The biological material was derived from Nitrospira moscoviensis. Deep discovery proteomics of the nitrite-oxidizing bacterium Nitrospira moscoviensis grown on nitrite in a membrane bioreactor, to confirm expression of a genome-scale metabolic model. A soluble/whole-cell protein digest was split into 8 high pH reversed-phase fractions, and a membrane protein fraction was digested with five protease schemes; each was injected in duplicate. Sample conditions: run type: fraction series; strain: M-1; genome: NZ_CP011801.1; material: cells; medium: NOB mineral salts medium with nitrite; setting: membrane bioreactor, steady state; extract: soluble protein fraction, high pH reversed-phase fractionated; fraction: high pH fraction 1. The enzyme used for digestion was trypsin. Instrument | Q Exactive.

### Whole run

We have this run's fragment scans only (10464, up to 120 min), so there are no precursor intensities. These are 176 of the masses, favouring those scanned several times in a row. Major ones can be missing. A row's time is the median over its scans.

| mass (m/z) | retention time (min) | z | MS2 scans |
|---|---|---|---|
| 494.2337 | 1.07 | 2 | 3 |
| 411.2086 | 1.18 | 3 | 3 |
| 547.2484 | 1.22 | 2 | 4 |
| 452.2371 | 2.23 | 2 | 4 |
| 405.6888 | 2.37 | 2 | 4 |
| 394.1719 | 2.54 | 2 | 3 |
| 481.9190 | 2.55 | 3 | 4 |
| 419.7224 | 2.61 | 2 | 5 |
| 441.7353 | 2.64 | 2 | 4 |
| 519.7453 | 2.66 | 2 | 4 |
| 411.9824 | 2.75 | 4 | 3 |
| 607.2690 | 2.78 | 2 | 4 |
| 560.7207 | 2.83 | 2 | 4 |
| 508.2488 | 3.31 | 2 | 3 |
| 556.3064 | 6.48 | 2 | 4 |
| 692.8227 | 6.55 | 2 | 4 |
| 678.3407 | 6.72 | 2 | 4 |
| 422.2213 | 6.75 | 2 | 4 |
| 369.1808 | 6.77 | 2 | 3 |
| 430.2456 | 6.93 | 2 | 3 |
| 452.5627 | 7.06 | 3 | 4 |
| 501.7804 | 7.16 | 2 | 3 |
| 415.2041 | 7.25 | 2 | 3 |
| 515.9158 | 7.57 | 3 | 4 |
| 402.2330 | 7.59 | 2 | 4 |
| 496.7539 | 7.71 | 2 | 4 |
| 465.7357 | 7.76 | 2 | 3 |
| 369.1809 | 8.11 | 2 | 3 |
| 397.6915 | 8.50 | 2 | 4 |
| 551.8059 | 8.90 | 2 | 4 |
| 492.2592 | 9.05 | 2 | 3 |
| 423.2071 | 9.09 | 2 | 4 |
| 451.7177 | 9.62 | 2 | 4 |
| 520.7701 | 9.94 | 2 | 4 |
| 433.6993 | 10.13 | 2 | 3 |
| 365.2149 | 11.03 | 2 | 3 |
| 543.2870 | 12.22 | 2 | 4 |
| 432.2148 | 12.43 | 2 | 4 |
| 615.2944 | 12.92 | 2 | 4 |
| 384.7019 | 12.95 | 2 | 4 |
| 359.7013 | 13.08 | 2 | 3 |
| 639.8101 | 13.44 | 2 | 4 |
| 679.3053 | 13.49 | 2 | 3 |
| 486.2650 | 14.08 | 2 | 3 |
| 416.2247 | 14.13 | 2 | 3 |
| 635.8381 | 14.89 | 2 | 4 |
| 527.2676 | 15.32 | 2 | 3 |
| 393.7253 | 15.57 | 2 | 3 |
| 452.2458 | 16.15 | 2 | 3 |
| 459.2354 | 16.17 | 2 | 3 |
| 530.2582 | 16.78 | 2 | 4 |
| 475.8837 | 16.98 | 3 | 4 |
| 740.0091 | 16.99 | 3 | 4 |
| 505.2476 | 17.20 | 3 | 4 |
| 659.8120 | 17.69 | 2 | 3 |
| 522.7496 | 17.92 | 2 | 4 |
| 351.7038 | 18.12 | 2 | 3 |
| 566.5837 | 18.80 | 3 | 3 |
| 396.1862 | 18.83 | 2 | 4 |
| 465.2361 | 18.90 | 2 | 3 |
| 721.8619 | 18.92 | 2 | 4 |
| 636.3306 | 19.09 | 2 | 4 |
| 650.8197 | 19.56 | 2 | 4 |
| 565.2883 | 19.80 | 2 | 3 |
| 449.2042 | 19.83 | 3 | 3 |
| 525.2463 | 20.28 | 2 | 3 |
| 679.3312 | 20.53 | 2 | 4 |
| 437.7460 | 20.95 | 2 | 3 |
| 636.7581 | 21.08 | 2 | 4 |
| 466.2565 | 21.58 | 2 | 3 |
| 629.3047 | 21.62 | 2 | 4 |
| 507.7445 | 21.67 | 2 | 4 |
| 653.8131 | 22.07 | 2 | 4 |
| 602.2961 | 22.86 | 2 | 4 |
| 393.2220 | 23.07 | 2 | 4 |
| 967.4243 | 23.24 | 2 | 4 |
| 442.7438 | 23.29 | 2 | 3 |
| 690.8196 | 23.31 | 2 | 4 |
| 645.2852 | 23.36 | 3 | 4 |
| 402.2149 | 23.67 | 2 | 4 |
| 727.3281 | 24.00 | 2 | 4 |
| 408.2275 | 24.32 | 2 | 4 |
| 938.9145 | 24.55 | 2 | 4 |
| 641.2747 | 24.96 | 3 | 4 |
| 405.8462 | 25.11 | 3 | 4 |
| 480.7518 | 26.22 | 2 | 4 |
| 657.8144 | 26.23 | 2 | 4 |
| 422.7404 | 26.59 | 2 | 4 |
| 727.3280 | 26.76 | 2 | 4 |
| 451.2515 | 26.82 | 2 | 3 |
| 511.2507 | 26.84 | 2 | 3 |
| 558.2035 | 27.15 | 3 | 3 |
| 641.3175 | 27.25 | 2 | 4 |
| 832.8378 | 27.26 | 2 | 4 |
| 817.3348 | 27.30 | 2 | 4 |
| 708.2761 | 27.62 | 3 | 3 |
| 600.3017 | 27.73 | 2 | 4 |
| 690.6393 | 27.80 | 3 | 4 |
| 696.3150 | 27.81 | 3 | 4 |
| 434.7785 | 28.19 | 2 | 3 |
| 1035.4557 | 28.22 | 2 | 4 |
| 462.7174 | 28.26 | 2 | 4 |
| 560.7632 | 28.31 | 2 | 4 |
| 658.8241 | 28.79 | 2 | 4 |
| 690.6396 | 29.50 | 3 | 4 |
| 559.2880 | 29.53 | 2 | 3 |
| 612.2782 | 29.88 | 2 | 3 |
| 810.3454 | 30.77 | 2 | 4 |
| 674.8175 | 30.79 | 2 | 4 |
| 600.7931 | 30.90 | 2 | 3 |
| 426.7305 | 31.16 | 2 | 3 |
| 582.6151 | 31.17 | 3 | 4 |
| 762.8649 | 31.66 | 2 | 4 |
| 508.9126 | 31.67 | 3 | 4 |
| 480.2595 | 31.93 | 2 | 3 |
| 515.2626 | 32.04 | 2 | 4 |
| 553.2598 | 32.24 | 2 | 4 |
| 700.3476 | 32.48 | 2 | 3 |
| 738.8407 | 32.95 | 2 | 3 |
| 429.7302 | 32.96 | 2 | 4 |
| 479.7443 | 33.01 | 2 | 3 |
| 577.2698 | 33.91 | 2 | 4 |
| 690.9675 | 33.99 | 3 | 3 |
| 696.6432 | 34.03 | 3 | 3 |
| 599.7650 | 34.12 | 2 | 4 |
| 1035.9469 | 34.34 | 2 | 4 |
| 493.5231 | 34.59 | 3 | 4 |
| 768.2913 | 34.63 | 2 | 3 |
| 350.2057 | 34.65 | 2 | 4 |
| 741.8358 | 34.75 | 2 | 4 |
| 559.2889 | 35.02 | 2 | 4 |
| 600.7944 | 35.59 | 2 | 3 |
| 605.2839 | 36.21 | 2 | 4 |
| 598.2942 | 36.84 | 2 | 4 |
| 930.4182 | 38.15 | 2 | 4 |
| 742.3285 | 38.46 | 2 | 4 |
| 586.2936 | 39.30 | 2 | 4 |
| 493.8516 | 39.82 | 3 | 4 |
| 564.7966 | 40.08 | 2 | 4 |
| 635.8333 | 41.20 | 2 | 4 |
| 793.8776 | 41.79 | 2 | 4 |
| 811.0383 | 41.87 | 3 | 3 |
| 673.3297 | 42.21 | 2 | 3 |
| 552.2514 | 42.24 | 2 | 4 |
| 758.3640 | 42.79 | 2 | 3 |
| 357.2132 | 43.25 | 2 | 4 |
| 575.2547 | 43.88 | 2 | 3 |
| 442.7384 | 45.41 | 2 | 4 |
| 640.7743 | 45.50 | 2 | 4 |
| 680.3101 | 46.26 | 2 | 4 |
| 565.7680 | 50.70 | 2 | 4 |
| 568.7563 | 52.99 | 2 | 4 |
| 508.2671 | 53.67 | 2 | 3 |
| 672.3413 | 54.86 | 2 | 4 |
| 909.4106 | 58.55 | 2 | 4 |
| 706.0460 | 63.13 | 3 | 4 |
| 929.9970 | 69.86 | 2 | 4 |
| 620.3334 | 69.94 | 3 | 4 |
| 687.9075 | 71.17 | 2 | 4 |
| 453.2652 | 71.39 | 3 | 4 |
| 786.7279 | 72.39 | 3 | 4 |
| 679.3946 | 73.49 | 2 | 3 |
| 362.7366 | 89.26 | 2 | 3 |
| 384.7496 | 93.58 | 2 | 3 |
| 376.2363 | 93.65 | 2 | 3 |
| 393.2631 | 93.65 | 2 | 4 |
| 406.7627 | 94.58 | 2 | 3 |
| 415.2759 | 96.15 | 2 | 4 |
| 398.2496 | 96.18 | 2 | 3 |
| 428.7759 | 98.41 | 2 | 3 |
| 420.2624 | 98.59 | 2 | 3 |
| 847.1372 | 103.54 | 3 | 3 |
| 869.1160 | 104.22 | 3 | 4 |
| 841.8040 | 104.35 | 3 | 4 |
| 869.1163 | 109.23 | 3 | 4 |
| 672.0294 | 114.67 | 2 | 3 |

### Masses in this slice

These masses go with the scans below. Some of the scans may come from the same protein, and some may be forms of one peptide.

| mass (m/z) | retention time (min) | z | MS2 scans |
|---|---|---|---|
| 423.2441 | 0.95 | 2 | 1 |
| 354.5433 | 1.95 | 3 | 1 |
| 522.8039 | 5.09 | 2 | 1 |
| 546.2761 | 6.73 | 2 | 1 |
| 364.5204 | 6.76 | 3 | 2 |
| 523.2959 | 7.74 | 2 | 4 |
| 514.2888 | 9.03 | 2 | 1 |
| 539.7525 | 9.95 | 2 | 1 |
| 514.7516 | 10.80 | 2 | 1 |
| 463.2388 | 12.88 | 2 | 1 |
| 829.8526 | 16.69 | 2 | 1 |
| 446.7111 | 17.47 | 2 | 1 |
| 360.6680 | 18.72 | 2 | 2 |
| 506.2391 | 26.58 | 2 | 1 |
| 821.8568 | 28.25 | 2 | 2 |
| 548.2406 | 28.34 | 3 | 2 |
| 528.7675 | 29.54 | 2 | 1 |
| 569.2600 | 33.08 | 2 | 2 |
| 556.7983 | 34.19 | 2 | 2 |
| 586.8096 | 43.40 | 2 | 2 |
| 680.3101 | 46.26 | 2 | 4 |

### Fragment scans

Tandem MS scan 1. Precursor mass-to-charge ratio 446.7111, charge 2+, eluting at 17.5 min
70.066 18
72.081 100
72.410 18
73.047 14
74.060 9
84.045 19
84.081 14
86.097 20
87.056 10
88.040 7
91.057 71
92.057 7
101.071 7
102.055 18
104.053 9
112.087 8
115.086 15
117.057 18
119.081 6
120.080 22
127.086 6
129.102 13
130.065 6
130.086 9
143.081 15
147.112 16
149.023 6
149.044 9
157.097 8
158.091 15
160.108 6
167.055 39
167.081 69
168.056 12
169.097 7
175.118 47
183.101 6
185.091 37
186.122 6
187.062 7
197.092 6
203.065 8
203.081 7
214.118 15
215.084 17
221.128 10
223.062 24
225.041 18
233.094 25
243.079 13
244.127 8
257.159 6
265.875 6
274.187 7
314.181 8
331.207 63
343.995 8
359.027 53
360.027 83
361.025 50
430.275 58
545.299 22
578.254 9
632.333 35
Ions assigned: {"175.118": "y1", "274.187": "y2", "331.207": "y3", "430.275": "y4", "545.299": "y5", "632.333": "y6", "158.091": "y1-NH3", "257.159": "y2-NH3", "314.181": "y3-NH3", "243.079": "b2-H2O", "102.055": "a1", "233.094": "a2", "72.081": "imm V", "84.045": "imm E-H2O", "88.040": "imm D", "104.053": "imm M", "112.087": "imm R-NH3"}
Candidate sequences:
1. EMSDVGVR, 0.99

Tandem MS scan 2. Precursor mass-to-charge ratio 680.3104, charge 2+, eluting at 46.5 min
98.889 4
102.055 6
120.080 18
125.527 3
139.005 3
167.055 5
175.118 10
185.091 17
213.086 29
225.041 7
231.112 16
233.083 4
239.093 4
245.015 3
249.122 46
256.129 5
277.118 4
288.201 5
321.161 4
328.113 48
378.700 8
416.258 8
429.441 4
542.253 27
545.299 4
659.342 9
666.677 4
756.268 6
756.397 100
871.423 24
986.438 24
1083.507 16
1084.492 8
Ions assigned: {"175.118": "y1", "288.201": "y2", "416.258": "y3", "545.299": "y4", "659.342": "y5", "756.397": "y6", "378.700": "y6++", "871.423": "y7", "986.438": "y8", "1083.507": "y9", "542.253": "y9++", "277.118": "b2", "102.055": "a1", "249.122": "a2", "185.091": "internal PD-CO", "213.086": "internal PD", "328.113": "internal PDD", "120.080": "imm F"}
Candidate sequences:
1. EFPDDPNEQLR, 0.99

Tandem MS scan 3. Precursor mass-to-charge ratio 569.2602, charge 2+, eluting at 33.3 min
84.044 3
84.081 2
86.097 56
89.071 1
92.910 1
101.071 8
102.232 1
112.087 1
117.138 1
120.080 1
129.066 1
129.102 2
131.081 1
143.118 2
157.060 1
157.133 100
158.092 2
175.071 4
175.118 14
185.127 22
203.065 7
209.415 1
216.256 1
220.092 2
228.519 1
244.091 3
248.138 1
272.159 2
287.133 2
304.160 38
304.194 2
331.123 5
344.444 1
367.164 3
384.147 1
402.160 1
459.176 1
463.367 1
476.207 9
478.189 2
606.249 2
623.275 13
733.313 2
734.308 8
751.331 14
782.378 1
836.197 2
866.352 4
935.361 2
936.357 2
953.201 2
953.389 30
Ions assigned: {"175.118": "y1", "304.160": "y2", "476.207": "y4", "623.275": "y5", "751.331": "y6", "866.352": "y7", "953.389": "y8", "185.127": "b2", "272.159": "b3", "158.092": "y1-NH3", "287.133": "y2-NH3", "402.160": "y3-NH3", "459.176": "y4-NH3", "606.249": "y5-NH3", "734.308": "y6-NH3", "367.164": "y6-H2O++", "936.357": "y8-NH3", "157.133": "a2", "175.071": "internal SD-CO", "203.065": "internal SD", "244.091": "internal DQ", "331.123": "internal SDQ", "478.189": "internal SDQF", "84.044": "imm E-H2O", "86.097": "imm L/I", "101.071": "imm Q", "112.087": "imm R-NH3", "120.080": "imm F"}
Candidate sequences:
1. AISDQFGDER, 0.99

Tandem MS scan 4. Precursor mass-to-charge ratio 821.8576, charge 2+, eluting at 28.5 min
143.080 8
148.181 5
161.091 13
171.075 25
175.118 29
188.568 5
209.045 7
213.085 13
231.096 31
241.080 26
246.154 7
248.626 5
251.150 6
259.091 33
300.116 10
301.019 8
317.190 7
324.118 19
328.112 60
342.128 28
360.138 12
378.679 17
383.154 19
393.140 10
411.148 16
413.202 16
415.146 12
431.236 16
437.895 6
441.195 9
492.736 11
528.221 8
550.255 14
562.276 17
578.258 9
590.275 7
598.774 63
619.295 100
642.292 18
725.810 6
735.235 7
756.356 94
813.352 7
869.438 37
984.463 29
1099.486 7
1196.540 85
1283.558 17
Ions assigned: {"175.118": "y1", "246.154": "y2", "317.190": "y3", "431.236": "y4", "562.276": "y5", "619.295": "y6", "756.356": "y7", "378.679": "y7++", "869.438": "y8", "984.463": "y9", "492.736": "y9++", "1099.486": "y10", "550.255": "y10++", "1196.540": "y11", "598.774": "y11++", "1283.558": "y12", "642.292": "y12++", "259.091": "b2", "360.138": "b3", "241.080": "b2-H2O", "342.128": "b3-H2O", "231.096": "a2", "813.352": "precursor-NH3++", "143.080": "internal AA", "213.085": "internal PD", "251.150": "internal IH", "300.116": "internal SPD", "328.112": "internal PDD", "415.146": "internal SPDD", "441.195": "internal PDDI", "578.258": "internal PDDIH"}
Candidate sequences:
1. EETSPDDIHGMNAAR, 0.99

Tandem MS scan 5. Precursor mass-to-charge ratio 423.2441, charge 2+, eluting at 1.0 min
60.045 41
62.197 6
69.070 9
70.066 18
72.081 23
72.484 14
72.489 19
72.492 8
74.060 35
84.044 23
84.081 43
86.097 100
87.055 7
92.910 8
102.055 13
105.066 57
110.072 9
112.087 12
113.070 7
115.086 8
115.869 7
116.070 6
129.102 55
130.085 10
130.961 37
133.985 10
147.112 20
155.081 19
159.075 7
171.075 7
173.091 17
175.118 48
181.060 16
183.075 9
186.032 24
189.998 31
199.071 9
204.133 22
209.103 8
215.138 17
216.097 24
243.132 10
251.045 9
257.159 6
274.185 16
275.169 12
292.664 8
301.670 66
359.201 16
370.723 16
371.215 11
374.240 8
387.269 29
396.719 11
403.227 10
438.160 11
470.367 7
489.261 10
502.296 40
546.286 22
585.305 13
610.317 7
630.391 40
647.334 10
Ions assigned: {"175.118": "y1", "274.185": "y2", "387.269": "y3", "502.296": "y4", "630.391": "y5", "216.097": "b2", "257.159": "y2-NH3", "370.723": "y6-H2O++", "371.215": "y6-NH3++", "199.071": "b2-NH3", "60.045": "a1", "72.081": "imm V", "84.044": "imm Q-NH3", "84.081": "imm K-NH3", "86.097": "imm L/I", "112.087": "imm R-NH3"}
Candidate sequences:
1. SQKDLVR, 0.85

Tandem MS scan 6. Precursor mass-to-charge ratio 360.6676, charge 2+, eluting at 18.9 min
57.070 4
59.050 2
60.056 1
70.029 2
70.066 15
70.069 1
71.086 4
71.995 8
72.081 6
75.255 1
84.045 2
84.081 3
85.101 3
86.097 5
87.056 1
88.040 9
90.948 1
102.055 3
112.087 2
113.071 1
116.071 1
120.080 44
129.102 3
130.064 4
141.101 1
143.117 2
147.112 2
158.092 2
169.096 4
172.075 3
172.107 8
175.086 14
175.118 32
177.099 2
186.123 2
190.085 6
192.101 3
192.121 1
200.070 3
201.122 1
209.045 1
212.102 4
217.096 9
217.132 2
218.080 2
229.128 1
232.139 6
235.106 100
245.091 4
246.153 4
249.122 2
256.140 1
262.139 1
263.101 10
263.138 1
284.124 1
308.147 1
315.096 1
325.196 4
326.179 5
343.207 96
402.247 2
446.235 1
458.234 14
Ions assigned: none made
Candidate sequences: unknown

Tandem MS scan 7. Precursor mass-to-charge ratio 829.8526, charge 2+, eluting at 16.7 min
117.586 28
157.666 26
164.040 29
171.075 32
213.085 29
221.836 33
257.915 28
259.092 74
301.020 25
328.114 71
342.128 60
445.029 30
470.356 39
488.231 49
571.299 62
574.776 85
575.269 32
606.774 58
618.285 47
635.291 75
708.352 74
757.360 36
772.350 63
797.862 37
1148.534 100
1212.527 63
Relative to scan 4, this peptide measures about 15.99 Da heavier. Shared peaks include scan 4's b2. Shifted by that mass, divided by the ion's charge: scan 4's y6 to 635.291, y7 to 772.350, y11++ to 606.774.
Ions assigned: {"635.291": "y6", "772.350": "y7", "606.774": "y11++", "259.092": "b2", "708.352": "y7-CH4SO", "1148.534": "y11-CH4SO", "574.776": "y11-CH4SO++", "342.128": "b3-H2O", "797.862": "precursor-CH4SO++", "328.114": "internal PDD"}
Candidate sequences:
1. EETSPDDIHGM[Oxidation]NAAR, 0.90

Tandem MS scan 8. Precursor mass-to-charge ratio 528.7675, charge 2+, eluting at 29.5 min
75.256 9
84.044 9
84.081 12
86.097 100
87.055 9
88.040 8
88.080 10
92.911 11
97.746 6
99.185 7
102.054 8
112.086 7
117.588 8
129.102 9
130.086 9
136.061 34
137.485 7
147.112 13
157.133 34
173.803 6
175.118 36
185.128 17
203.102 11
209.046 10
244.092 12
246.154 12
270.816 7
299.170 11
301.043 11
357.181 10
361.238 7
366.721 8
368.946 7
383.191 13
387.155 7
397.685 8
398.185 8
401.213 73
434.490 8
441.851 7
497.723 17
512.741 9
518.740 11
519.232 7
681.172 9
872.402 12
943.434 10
Ions assigned: {"175.118": "y1", "401.213": "y3", "872.402": "y7", "185.128": "b2", "299.170": "b3", "157.133": "a2", "244.092": "internal NE", "84.044": "imm E-H2O", "86.097": "imm L/I", "87.055": "imm N", "88.040": "imm D", "102.054": "imm E", "112.086": "imm R-NH3"}
Candidate sequences:
1. LANELDPER, 0.95

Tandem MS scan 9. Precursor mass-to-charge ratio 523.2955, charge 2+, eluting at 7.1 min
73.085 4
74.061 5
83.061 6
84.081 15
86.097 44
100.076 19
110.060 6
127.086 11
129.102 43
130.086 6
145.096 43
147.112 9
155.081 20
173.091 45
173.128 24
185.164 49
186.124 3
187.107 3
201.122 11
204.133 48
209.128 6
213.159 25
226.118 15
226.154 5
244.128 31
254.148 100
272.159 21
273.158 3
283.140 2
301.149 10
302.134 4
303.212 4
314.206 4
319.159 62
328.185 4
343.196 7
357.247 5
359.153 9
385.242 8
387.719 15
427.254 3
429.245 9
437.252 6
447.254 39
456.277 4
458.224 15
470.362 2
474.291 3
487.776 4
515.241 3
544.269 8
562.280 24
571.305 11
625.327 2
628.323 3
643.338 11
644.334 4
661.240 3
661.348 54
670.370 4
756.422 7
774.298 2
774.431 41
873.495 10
Ions assigned: {"147.112": "y1", "204.133": "y2", "319.159": "y3", "447.254": "y4", "562.280": "y5", "661.348": "y6", "774.431": "y7", "387.719": "y7++", "873.495": "y8", "437.252": "y8++", "487.776": "y9++", "173.091": "b2", "272.159": "b3", "385.242": "b4", "129.102": "y1-H2O", "130.086": "y1-NH3", "186.124": "y2-H2O", "187.107": "y2-NH3", "301.149": "y3-H2O", "302.134": "y3-NH3", "429.245": "y4-H2O", "544.269": "y5-H2O", "643.338": "y6-H2O", "756.422": "y7-H2O", "155.081": "b2-H2O", "254.148": "b3-H2O", "145.096": "a2", "357.247": "a4", "173.128": "internal TV-CO", "185.164": "internal VI-CO", "201.122": "internal TV", "213.159": "internal VI", "244.128": "internal DK", "314.206": "internal TVI", "328.185": "internal IVD", "343.196": "internal VDK", "359.153": "internal DKN[Deamidated]", "427.254": "internal VIVD", "456.277": "internal IVDK", "458.224": "internal VDKN[Deamidated]", "74.061": "imm T", "84.081": "imm K-NH3", "86.097": "imm L/I"}
Candidate sequences:
1. ATVIVDKN[Deamidated]GK, 0.99

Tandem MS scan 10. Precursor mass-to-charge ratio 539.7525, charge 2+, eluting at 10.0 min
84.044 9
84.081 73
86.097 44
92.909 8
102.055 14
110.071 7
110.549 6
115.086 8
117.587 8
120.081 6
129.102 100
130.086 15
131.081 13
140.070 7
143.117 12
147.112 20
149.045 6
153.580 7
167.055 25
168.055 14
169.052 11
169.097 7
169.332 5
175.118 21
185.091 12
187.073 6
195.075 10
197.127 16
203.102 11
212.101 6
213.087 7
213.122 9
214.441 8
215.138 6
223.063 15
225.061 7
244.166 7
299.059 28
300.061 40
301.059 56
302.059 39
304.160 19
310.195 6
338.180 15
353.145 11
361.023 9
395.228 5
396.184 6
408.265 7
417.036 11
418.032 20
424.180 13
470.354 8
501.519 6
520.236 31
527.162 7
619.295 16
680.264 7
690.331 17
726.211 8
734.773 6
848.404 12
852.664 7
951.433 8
Ions assigned: {"175.118": "y1", "304.160": "y2", "520.236": "y4", "619.295": "y5", "690.331": "y6", "848.404": "y8", "213.087": "b2-H2O", "102.055": "a1", "203.102": "a2", "84.044": "imm E-H2O"}
Candidate sequences:
1. ETGTAVSEER, 0.99

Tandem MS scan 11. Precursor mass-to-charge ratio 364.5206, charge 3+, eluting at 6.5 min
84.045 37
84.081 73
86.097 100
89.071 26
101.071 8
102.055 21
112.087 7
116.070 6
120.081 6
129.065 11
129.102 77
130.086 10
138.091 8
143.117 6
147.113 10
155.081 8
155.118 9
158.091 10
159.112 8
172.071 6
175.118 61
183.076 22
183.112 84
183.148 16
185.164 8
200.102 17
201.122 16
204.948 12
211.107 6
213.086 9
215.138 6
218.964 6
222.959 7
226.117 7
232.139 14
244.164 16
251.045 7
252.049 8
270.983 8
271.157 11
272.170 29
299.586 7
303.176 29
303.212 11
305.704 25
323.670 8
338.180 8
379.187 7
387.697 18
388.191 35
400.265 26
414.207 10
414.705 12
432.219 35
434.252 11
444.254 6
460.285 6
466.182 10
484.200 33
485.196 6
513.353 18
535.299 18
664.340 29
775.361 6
Ions assigned: {"175.118": "y1", "303.212": "y2", "434.252": "y3", "535.299": "y4", "664.340": "y5", "432.219": "y7++", "158.091": "y1-NH3", "323.670": "y5-H2O++", "387.697": "y6-H2O++", "388.191": "y6-NH3++", "211.107": "b2-H2O", "102.055": "a1", "201.122": "a2", "84.045": "imm E-H2O", "84.081": "imm K-NH3", "101.071": "imm Q", "112.087": "imm R-NH3"}
Candidate sequences:
1. EVAQETMKR, 0.99

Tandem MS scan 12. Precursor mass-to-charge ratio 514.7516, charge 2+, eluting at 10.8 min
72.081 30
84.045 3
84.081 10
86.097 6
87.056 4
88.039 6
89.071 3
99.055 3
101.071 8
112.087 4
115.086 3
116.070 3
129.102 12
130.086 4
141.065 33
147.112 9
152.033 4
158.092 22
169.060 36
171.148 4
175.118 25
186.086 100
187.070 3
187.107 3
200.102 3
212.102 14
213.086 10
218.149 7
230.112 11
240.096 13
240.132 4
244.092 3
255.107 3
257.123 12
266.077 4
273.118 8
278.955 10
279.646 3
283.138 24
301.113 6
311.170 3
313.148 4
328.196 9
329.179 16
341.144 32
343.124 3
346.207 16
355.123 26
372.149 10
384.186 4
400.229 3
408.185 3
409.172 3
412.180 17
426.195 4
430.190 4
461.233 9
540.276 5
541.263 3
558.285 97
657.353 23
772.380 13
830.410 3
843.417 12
Ions assigned: {"147.112": "y1", "218.149": "y2", "346.207": "y3", "461.233": "y4", "558.285": "y5", "279.646": "y5++", "657.353": "y6", "329.179": "y6++", "772.380": "y7", "843.417": "y8", "186.086": "b2", "257.123": "b3", "372.149": "b4", "129.102": "y1-H2O", "130.086": "y1-NH3", "328.196": "y3-H2O", "540.276": "y5-H2O", "541.263": "y5-NH3", "169.060": "b2-NH3", "240.096": "b3-NH3", "355.123": "b4-NH3", "158.092": "a2", "187.070": "internal AD", "200.102": "internal QA", "213.086": "internal PD", "244.092": "internal DQ", "301.113": "internal NAD", "341.144": "internal PDQ", "412.180": "internal PDQA", "72.081": "imm V", "84.045": "imm Q-NH3", "84.081": "imm K-NH3", "87.056": "imm N", "88.039": "imm D", "101.071": "imm Q"}
Candidate sequences:
1. ANADVPDQAK, 0.99

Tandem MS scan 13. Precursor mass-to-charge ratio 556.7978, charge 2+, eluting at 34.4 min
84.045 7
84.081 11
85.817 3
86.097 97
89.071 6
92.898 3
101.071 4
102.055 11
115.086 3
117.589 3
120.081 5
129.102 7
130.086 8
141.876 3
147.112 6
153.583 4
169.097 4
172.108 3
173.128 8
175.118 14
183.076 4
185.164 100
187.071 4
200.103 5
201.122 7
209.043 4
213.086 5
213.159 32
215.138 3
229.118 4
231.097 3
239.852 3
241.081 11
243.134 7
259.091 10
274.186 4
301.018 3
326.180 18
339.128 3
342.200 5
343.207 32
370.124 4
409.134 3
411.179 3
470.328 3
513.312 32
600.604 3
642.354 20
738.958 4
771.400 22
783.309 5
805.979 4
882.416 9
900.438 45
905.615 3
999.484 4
Ions assigned: {"175.118": "y1", "343.207": "y3", "513.312": "y5", "642.354": "y6", "771.400": "y7", "900.438": "y8", "213.159": "b2", "342.200": "b3", "326.180": "y3-NH3", "185.164": "a2", "169.097": "internal PA", "187.071": "internal EG", "201.122": "internal VE-CO", "229.118": "internal VE", "231.097": "internal EE-CO", "241.081": "internal EE-H2O", "259.091": "internal EE", "84.045": "imm E-H2O", "86.097": "imm L/I", "102.055": "imm E"}
Candidate sequences:
1. LVEEEGLPAR, 0.99

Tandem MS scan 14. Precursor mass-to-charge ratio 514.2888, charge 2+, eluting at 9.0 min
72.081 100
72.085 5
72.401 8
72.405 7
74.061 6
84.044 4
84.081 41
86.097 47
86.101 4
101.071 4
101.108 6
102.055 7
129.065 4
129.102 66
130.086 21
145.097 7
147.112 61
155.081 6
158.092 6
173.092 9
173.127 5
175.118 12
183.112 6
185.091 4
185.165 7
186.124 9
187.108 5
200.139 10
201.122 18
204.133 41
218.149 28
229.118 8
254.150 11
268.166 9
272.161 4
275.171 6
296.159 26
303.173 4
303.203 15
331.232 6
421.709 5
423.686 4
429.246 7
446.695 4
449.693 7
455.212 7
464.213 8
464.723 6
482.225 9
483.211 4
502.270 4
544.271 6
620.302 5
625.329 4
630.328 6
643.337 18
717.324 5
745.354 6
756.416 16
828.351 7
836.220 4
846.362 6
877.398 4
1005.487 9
Against scan 9, the neutral mass is about 18.01 Da lighter. The peaks in common include that scan's b2, b3, y1 and y2. Shifted by that mass: scan 9's y4 to 429.246, y5 to 544.271, y6 to 643.337, y7 to 756.416.
Ions assigned: {"147.112": "y1", "204.133": "y2", "429.246": "y4", "544.271": "y5", "643.337": "y6", "756.416": "y7", "173.092": "b2", "272.161": "b3", "129.102": "y1-H2O", "130.086": "y1-NH3", "186.124": "y2-H2O", "187.108": "y2-NH3", "625.329": "y6-H2O", "155.081": "b2-H2O", "254.150": "b3-H2O", "145.097": "a2", "173.127": "internal TV-CO", "183.112": "internal TV-H2O", "201.122": "internal TV", "72.081": "imm V", "74.061": "imm T", "84.081": "imm K-NH3", "86.097": "imm L/I", "101.108": "imm K"}
Candidate sequences:
1. ATVIVDKN[Ammonia-loss]GK, 0.70

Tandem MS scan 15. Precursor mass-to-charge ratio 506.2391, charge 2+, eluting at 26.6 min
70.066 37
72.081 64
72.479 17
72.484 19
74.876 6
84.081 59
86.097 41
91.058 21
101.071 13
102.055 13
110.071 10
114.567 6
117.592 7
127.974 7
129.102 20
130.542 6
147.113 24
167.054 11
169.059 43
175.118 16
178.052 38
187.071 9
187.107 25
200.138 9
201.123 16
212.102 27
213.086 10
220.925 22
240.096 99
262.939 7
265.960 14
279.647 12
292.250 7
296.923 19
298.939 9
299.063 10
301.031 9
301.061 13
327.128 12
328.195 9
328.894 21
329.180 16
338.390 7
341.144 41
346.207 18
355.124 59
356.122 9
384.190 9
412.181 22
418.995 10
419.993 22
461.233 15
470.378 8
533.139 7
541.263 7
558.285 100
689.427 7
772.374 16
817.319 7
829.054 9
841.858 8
Compared with scan 12, this peptide measures about 17.03 Da lighter. Recurring here: scan 12's y1, y3, y4, y5, y5++, y6++ and y7. Shifted by that mass: that scan's b2 to 169.059, b3 to 240.096, b4 to 355.124.
Ions assigned: {"147.113": "y1", "346.207": "y3", "461.233": "y4", "558.285": "y5", "279.647": "y5++", "329.180": "y6++", "772.374": "y7", "169.059": "b2", "240.096": "b3", "355.124": "b4", "129.102": "y1-H2O", "200.138": "y2-H2O", "201.123": "y2-NH3", "328.195": "y3-H2O", "541.263": "y5-NH3", "212.102": "a3", "327.128": "a4", "187.071": "internal AD", "213.086": "internal PD", "341.144": "internal PDQ", "412.181": "internal PDQA", "70.066": "imm P", "72.081": "imm V", "84.081": "imm K-NH3", "101.071": "imm Q"}
Candidate sequences:
1. AN[Ammonia-loss]ADVPDQAK, 0.75

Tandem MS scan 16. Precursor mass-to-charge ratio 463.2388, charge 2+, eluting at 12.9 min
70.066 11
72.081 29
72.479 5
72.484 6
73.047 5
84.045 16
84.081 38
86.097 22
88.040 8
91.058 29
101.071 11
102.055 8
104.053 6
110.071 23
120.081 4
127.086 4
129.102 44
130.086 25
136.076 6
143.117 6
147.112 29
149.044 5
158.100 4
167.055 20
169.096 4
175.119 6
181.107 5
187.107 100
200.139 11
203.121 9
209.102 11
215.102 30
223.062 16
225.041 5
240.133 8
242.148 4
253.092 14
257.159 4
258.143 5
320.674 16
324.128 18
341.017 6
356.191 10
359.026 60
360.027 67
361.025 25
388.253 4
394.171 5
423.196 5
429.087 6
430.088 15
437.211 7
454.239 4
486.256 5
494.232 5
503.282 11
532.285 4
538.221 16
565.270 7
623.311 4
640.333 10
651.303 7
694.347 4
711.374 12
Ions assigned: {"147.112": "y1", "388.253": "y3", "503.282": "y4", "640.333": "y5", "320.674": "y5++", "711.374": "y6", "356.191": "y6++", "215.102": "b2", "423.196": "b4", "538.221": "b5", "651.303": "b6", "129.102": "y1-H2O", "130.086": "y1-NH3", "257.159": "y2-H2O", "486.256": "y4-NH3", "623.311": "y5-NH3", "694.347": "y6-NH3", "88.040": "a1", "187.107": "a2", "258.143": "a3", "454.239": "precursor-H2O++", "181.107": "internal AH-CO", "209.102": "internal AH", "242.148": "internal LQ", "253.092": "internal HD", "324.128": "internal AHD", "437.211": "internal AHDL", "494.232": "internal HDLQ", "72.081": "imm V", "84.045": "imm Q-NH3", "84.081": "imm K-NH3", "86.097": "imm L/I", "101.071": "imm Q", "110.071": "imm H"}
Candidate sequences:
1. DVAHDLQK, 0.99

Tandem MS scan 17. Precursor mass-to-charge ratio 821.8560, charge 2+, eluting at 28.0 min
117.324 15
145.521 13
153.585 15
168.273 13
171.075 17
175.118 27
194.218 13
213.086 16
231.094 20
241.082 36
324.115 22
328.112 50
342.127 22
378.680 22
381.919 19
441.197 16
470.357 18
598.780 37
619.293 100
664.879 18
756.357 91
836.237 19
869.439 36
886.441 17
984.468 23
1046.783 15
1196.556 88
The same precursor as scan 4 and at about the same time. Recurring here: that scan's y1, y6, y7, y7++, y8, y9, y11 and y11++.
Ions assigned: {"175.118": "y1", "619.293": "y6", "756.357": "y7", "378.680": "y7++", "869.439": "y8", "984.468": "y9", "1196.556": "y11", "598.780": "y11++", "241.082": "b2-H2O", "342.127": "b3-H2O", "231.094": "a2", "213.086": "internal PD", "328.112": "internal PDD", "441.197": "internal PDDI"}
Candidate sequences:
1. EETSPDDIHGMNAAR, 0.90

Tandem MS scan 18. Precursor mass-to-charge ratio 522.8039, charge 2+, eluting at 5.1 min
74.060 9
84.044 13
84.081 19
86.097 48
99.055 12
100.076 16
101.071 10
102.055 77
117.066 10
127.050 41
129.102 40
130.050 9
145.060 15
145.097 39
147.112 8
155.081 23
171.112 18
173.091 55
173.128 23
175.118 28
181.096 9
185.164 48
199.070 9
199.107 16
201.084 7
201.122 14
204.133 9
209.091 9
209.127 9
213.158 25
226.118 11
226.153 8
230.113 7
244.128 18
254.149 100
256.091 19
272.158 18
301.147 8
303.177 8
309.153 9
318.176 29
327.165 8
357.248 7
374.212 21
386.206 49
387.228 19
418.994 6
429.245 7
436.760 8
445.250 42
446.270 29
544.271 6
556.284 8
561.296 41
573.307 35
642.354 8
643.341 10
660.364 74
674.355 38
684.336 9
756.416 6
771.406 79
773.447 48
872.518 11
Against scan 9, this peptide measures about 0.98 Da lighter. The peaks in common include that scan's b2, b3, y1 and y2. Moved by the same mass: scan 9's y3 to 318.176, y4 to 446.270, y5 to 561.296, y6 to 660.364, y7 to 773.447.
Ions assigned: {"147.112": "y1", "204.133": "y2", "318.176": "y3", "446.270": "y4", "561.296": "y5", "660.364": "y6", "773.447": "y7", "387.228": "y7++", "872.518": "y8", "436.760": "y8++", "173.091": "b2", "272.158": "b3", "129.102": "y1-H2O", "301.147": "y3-NH3", "429.245": "y4-NH3", "544.271": "y5-NH3", "642.354": "y6-H2O", "643.341": "y6-NH3", "756.416": "y7-NH3", "155.081": "b2-H2O", "254.149": "b3-H2O", "145.097": "a2", "173.128": "internal TV-CO", "185.164": "internal VI-CO", "201.122": "internal TV", "213.158": "internal VI", "244.128": "internal DK", "74.060": "imm T", "84.081": "imm K-NH3", "86.097": "imm L/I"}
Candidate sequences:
1. ATVIVDKNGK, 0.99

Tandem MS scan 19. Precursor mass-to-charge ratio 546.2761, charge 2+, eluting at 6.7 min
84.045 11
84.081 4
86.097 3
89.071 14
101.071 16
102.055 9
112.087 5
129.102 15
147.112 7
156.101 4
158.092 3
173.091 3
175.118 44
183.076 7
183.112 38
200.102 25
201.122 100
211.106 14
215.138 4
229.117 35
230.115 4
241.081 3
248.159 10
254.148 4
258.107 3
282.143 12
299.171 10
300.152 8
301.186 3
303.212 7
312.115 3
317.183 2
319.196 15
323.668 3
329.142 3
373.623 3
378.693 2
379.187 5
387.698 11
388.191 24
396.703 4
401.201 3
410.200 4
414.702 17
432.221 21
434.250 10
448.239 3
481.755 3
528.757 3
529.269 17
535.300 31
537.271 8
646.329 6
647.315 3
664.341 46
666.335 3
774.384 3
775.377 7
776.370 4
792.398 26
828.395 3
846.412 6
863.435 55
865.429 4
The same neutral mass as scan 11, at another charge and at about the same time. Recurring here: that scan's y1, y2, y3, y4, y5 and y7++.
Ions assigned: {"175.118": "y1", "303.212": "y2", "434.250": "y3", "535.300": "y4", "664.341": "y5", "792.398": "y6", "396.703": "y6++", "863.435": "y7", "432.221": "y7++", "481.755": "y8++", "229.117": "b2", "300.152": "b3", "158.092": "y1-NH3", "646.329": "y5-H2O", "647.315": "y5-NH3", "323.668": "y5-H2O++", "774.384": "y6-H2O", "775.377": "y6-NH3", "387.698": "y6-H2O++", "388.191": "y6-NH3++", "846.412": "y7-NH3", "211.106": "b2-H2O", "282.143": "b3-H2O", "410.200": "b4-H2O", "102.055": "a1", "201.122": "a2", "537.271": "precursor-H2O++", "200.102": "internal AQ", "258.107": "internal QE", "299.171": "internal VAQ", "329.142": "internal AQE", "84.045": "imm E-H2O", "84.081": "imm K-NH3", "101.071": "imm Q", "112.087": "imm R-NH3"}
Candidate sequences:
1. EVAQETMKR, 0.99

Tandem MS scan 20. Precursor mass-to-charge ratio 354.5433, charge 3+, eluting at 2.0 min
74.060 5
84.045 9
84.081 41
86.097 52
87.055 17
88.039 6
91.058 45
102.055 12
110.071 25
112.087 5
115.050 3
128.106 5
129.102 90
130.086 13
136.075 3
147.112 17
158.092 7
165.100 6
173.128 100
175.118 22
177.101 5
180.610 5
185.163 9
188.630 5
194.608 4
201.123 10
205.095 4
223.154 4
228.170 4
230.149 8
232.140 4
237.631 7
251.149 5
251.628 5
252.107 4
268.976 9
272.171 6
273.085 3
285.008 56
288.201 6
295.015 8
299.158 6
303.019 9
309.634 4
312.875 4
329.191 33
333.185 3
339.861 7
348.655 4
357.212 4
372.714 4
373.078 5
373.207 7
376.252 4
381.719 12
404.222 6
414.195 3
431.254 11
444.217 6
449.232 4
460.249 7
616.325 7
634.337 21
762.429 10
Ions assigned: {"147.112": "y1", "74.060": "y1++", "376.252": "y3", "188.630": "y3++", "634.337": "y5", "762.429": "y6", "381.719": "y6++", "431.254": "y7++", "201.123": "b2", "129.102": "y1-H2O", "130.086": "y1-NH3", "616.325": "y5-H2O", "372.714": "y6-H2O++", "373.207": "y6-NH3++", "173.128": "a2", "357.212": "internal VKE", "84.045": "imm E-H2O", "84.081": "imm K-NH3", "86.097": "imm L/I", "102.055": "imm E"}
Candidate sequences:
1. SLVKEETKK, 0.99

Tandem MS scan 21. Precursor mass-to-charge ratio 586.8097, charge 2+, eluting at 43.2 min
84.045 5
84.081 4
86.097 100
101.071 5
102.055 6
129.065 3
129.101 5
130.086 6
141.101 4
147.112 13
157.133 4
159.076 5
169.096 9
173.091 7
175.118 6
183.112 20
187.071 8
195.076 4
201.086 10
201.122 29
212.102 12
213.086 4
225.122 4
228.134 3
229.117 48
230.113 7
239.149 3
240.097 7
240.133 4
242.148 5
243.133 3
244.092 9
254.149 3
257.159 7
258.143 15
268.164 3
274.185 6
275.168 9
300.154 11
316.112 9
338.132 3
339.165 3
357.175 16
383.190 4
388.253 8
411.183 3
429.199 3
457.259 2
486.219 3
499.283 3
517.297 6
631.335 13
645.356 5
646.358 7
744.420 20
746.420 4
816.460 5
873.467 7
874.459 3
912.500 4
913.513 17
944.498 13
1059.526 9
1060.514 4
Ions assigned: {"147.112": "y1", "275.168": "y2", "388.253": "y3", "517.297": "y4", "631.335": "y5", "744.420": "y6", "873.467": "y7", "944.498": "y8", "1059.526": "y9", "229.117": "b2", "300.154": "b3", "429.199": "b4", "129.101": "y1-H2O", "130.086": "y1-NH3", "257.159": "y2-H2O", "258.143": "y2-NH3", "499.283": "y4-H2O", "411.183": "b4-H2O", "201.122": "a2", "159.076": "internal DA-CO", "173.091": "internal AE-CO", "187.071": "internal DA", "201.086": "internal AE", "225.122": "internal EL-H2O", "228.134": "internal LN", "242.148": "internal LQ", "243.133": "internal EL", "244.092": "internal NE", "316.112": "internal DAE", "339.165": "internal ELN-H2O", "357.175": "internal ELN", "486.219": "internal ELNE", "84.045": "imm E-H2O", "84.081": "imm K-NH3", "86.097": "imm L/I", "101.071": "imm Q", "102.055": "imm E"}
Candidate sequences:
1. LDAELNELQK, 0.99

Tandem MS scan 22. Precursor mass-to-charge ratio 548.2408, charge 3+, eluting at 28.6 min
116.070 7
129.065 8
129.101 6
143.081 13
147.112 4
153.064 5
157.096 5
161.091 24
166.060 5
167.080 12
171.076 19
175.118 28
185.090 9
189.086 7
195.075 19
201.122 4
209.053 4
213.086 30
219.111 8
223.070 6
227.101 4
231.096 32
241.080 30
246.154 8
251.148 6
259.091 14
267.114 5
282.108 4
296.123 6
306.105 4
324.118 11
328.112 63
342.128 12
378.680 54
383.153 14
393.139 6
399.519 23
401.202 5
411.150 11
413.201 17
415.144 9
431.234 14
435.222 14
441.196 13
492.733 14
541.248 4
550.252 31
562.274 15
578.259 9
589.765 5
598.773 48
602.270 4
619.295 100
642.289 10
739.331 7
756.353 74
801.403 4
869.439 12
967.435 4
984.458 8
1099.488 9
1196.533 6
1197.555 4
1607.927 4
The same neutral mass as scan 4, at another charge and at about the same time. Shared peaks include that scan's y8, y9, y9++, y10, y10++, y11, y11++ and y12++.
Ions assigned: {"175.118": "y1", "246.154": "y2", "431.234": "y4", "562.274": "y5", "619.295": "y6", "756.353": "y7", "378.680": "y7++", "869.439": "y8", "435.222": "y8++", "984.458": "y9", "492.733": "y9++", "1099.488": "y10", "550.252": "y10++", "1196.533": "y11", "598.773": "y11++", "642.289": "y12++", "259.091": "b2", "602.270": "y6-NH3", "739.331": "y7-NH3", "967.435": "y9-NH3", "541.248": "y10-H2O++", "589.765": "y11-H2O++", "241.080": "b2-H2O", "342.128": "b3-H2O", "231.096": "a2", "143.081": "internal AA", "157.096": "internal SP-CO", "161.091": "internal TS-CO", "167.080": "internal SP-H2O", "171.076": "internal TS-H2O", "185.090": "internal SP", "189.086": "internal TS", "213.086": "internal PD", "251.148": "internal IH", "328.112": "internal PDD", "415.144": "internal SPDD", "441.196": "internal PDDI"}
Candidate sequences:
1. EETSPDDIHGMNAAR, 0.99

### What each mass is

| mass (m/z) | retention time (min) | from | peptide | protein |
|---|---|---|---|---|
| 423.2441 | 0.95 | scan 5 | SQKDLVR | ppdK |
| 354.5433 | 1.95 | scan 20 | SLVKEETKK | ppdK |
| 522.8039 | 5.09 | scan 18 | ATVIVDKNGK | bcp2 |
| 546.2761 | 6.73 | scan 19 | EVAQETMKR | ppdK |
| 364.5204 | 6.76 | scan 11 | EVAQETMKR | ppdK |
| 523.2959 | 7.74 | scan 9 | ATVIVDKN[Deamidated]GK | bcp2 |
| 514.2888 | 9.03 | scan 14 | ATVIVDKN[Ammonia-loss]GK (uncertain) | bcp2, if the peptide is right |
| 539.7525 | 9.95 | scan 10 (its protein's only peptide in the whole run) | ETGTAVSEER | Putative Histidine kinase with N-terminal NAD-binding region (A0A0K2G6J5) (rests on one peptide) |
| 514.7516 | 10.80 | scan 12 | ANADVPDQAK | ppdK |
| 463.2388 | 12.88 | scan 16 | DVAHDLQK | Farnesyl-diphosphate farnesyltransferase (A0A0K2G9E9) |
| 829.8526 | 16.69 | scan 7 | EETSPDDIHGM[Oxidation]NAAR | ppdK |
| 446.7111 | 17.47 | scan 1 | EMSDVGVR | Farnesyl-diphosphate farnesyltransferase (A0A0K2G9E9) |
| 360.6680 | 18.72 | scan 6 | unassigned | - |
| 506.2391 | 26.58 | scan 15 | AN[Ammonia-loss]ADVPDQAK (uncertain) | ppdK, if the peptide is right |
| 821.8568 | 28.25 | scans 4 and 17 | EETSPDDIHGMNAAR | ppdK |
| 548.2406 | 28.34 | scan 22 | EETSPDDIHGMNAAR | ppdK |
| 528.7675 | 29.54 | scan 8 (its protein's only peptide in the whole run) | LANELDPER | 6-phosphofructokinase (A0A0K2G961) (rests on one peptide) |
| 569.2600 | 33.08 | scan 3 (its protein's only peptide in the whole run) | AISDQFGDER | rnhC (rests on one peptide) |
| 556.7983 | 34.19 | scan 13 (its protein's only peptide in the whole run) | LVEEEGLPAR | pucG (rests on one peptide) |
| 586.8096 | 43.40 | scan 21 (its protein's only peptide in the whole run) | LDAELNELQK | DUF465 domain-containing protein (A0A0K2GBD3) (rests on one peptide) |
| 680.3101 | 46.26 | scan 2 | EFPDDPNEQLR | ppdK |

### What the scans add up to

- Scans 1 and 16: 2 peptides of Farnesyl-diphosphate farnesyltransferase (NITMOv2_1134, A0A0K2G9E9). These scans cover residues 197-204 and 217-224 of its 352 residues.
- Scans 2, 4, 5, 7, 11, 12, 17, 19, 20 and 22: 6 peptides of Pyruvate, phosphate dikinase (ppdK, A0A0K2GF53). These scans cover residues 190-209, 433-447, 556-565 and 741-756 of its 935 residues. Scan 15 may belong here too.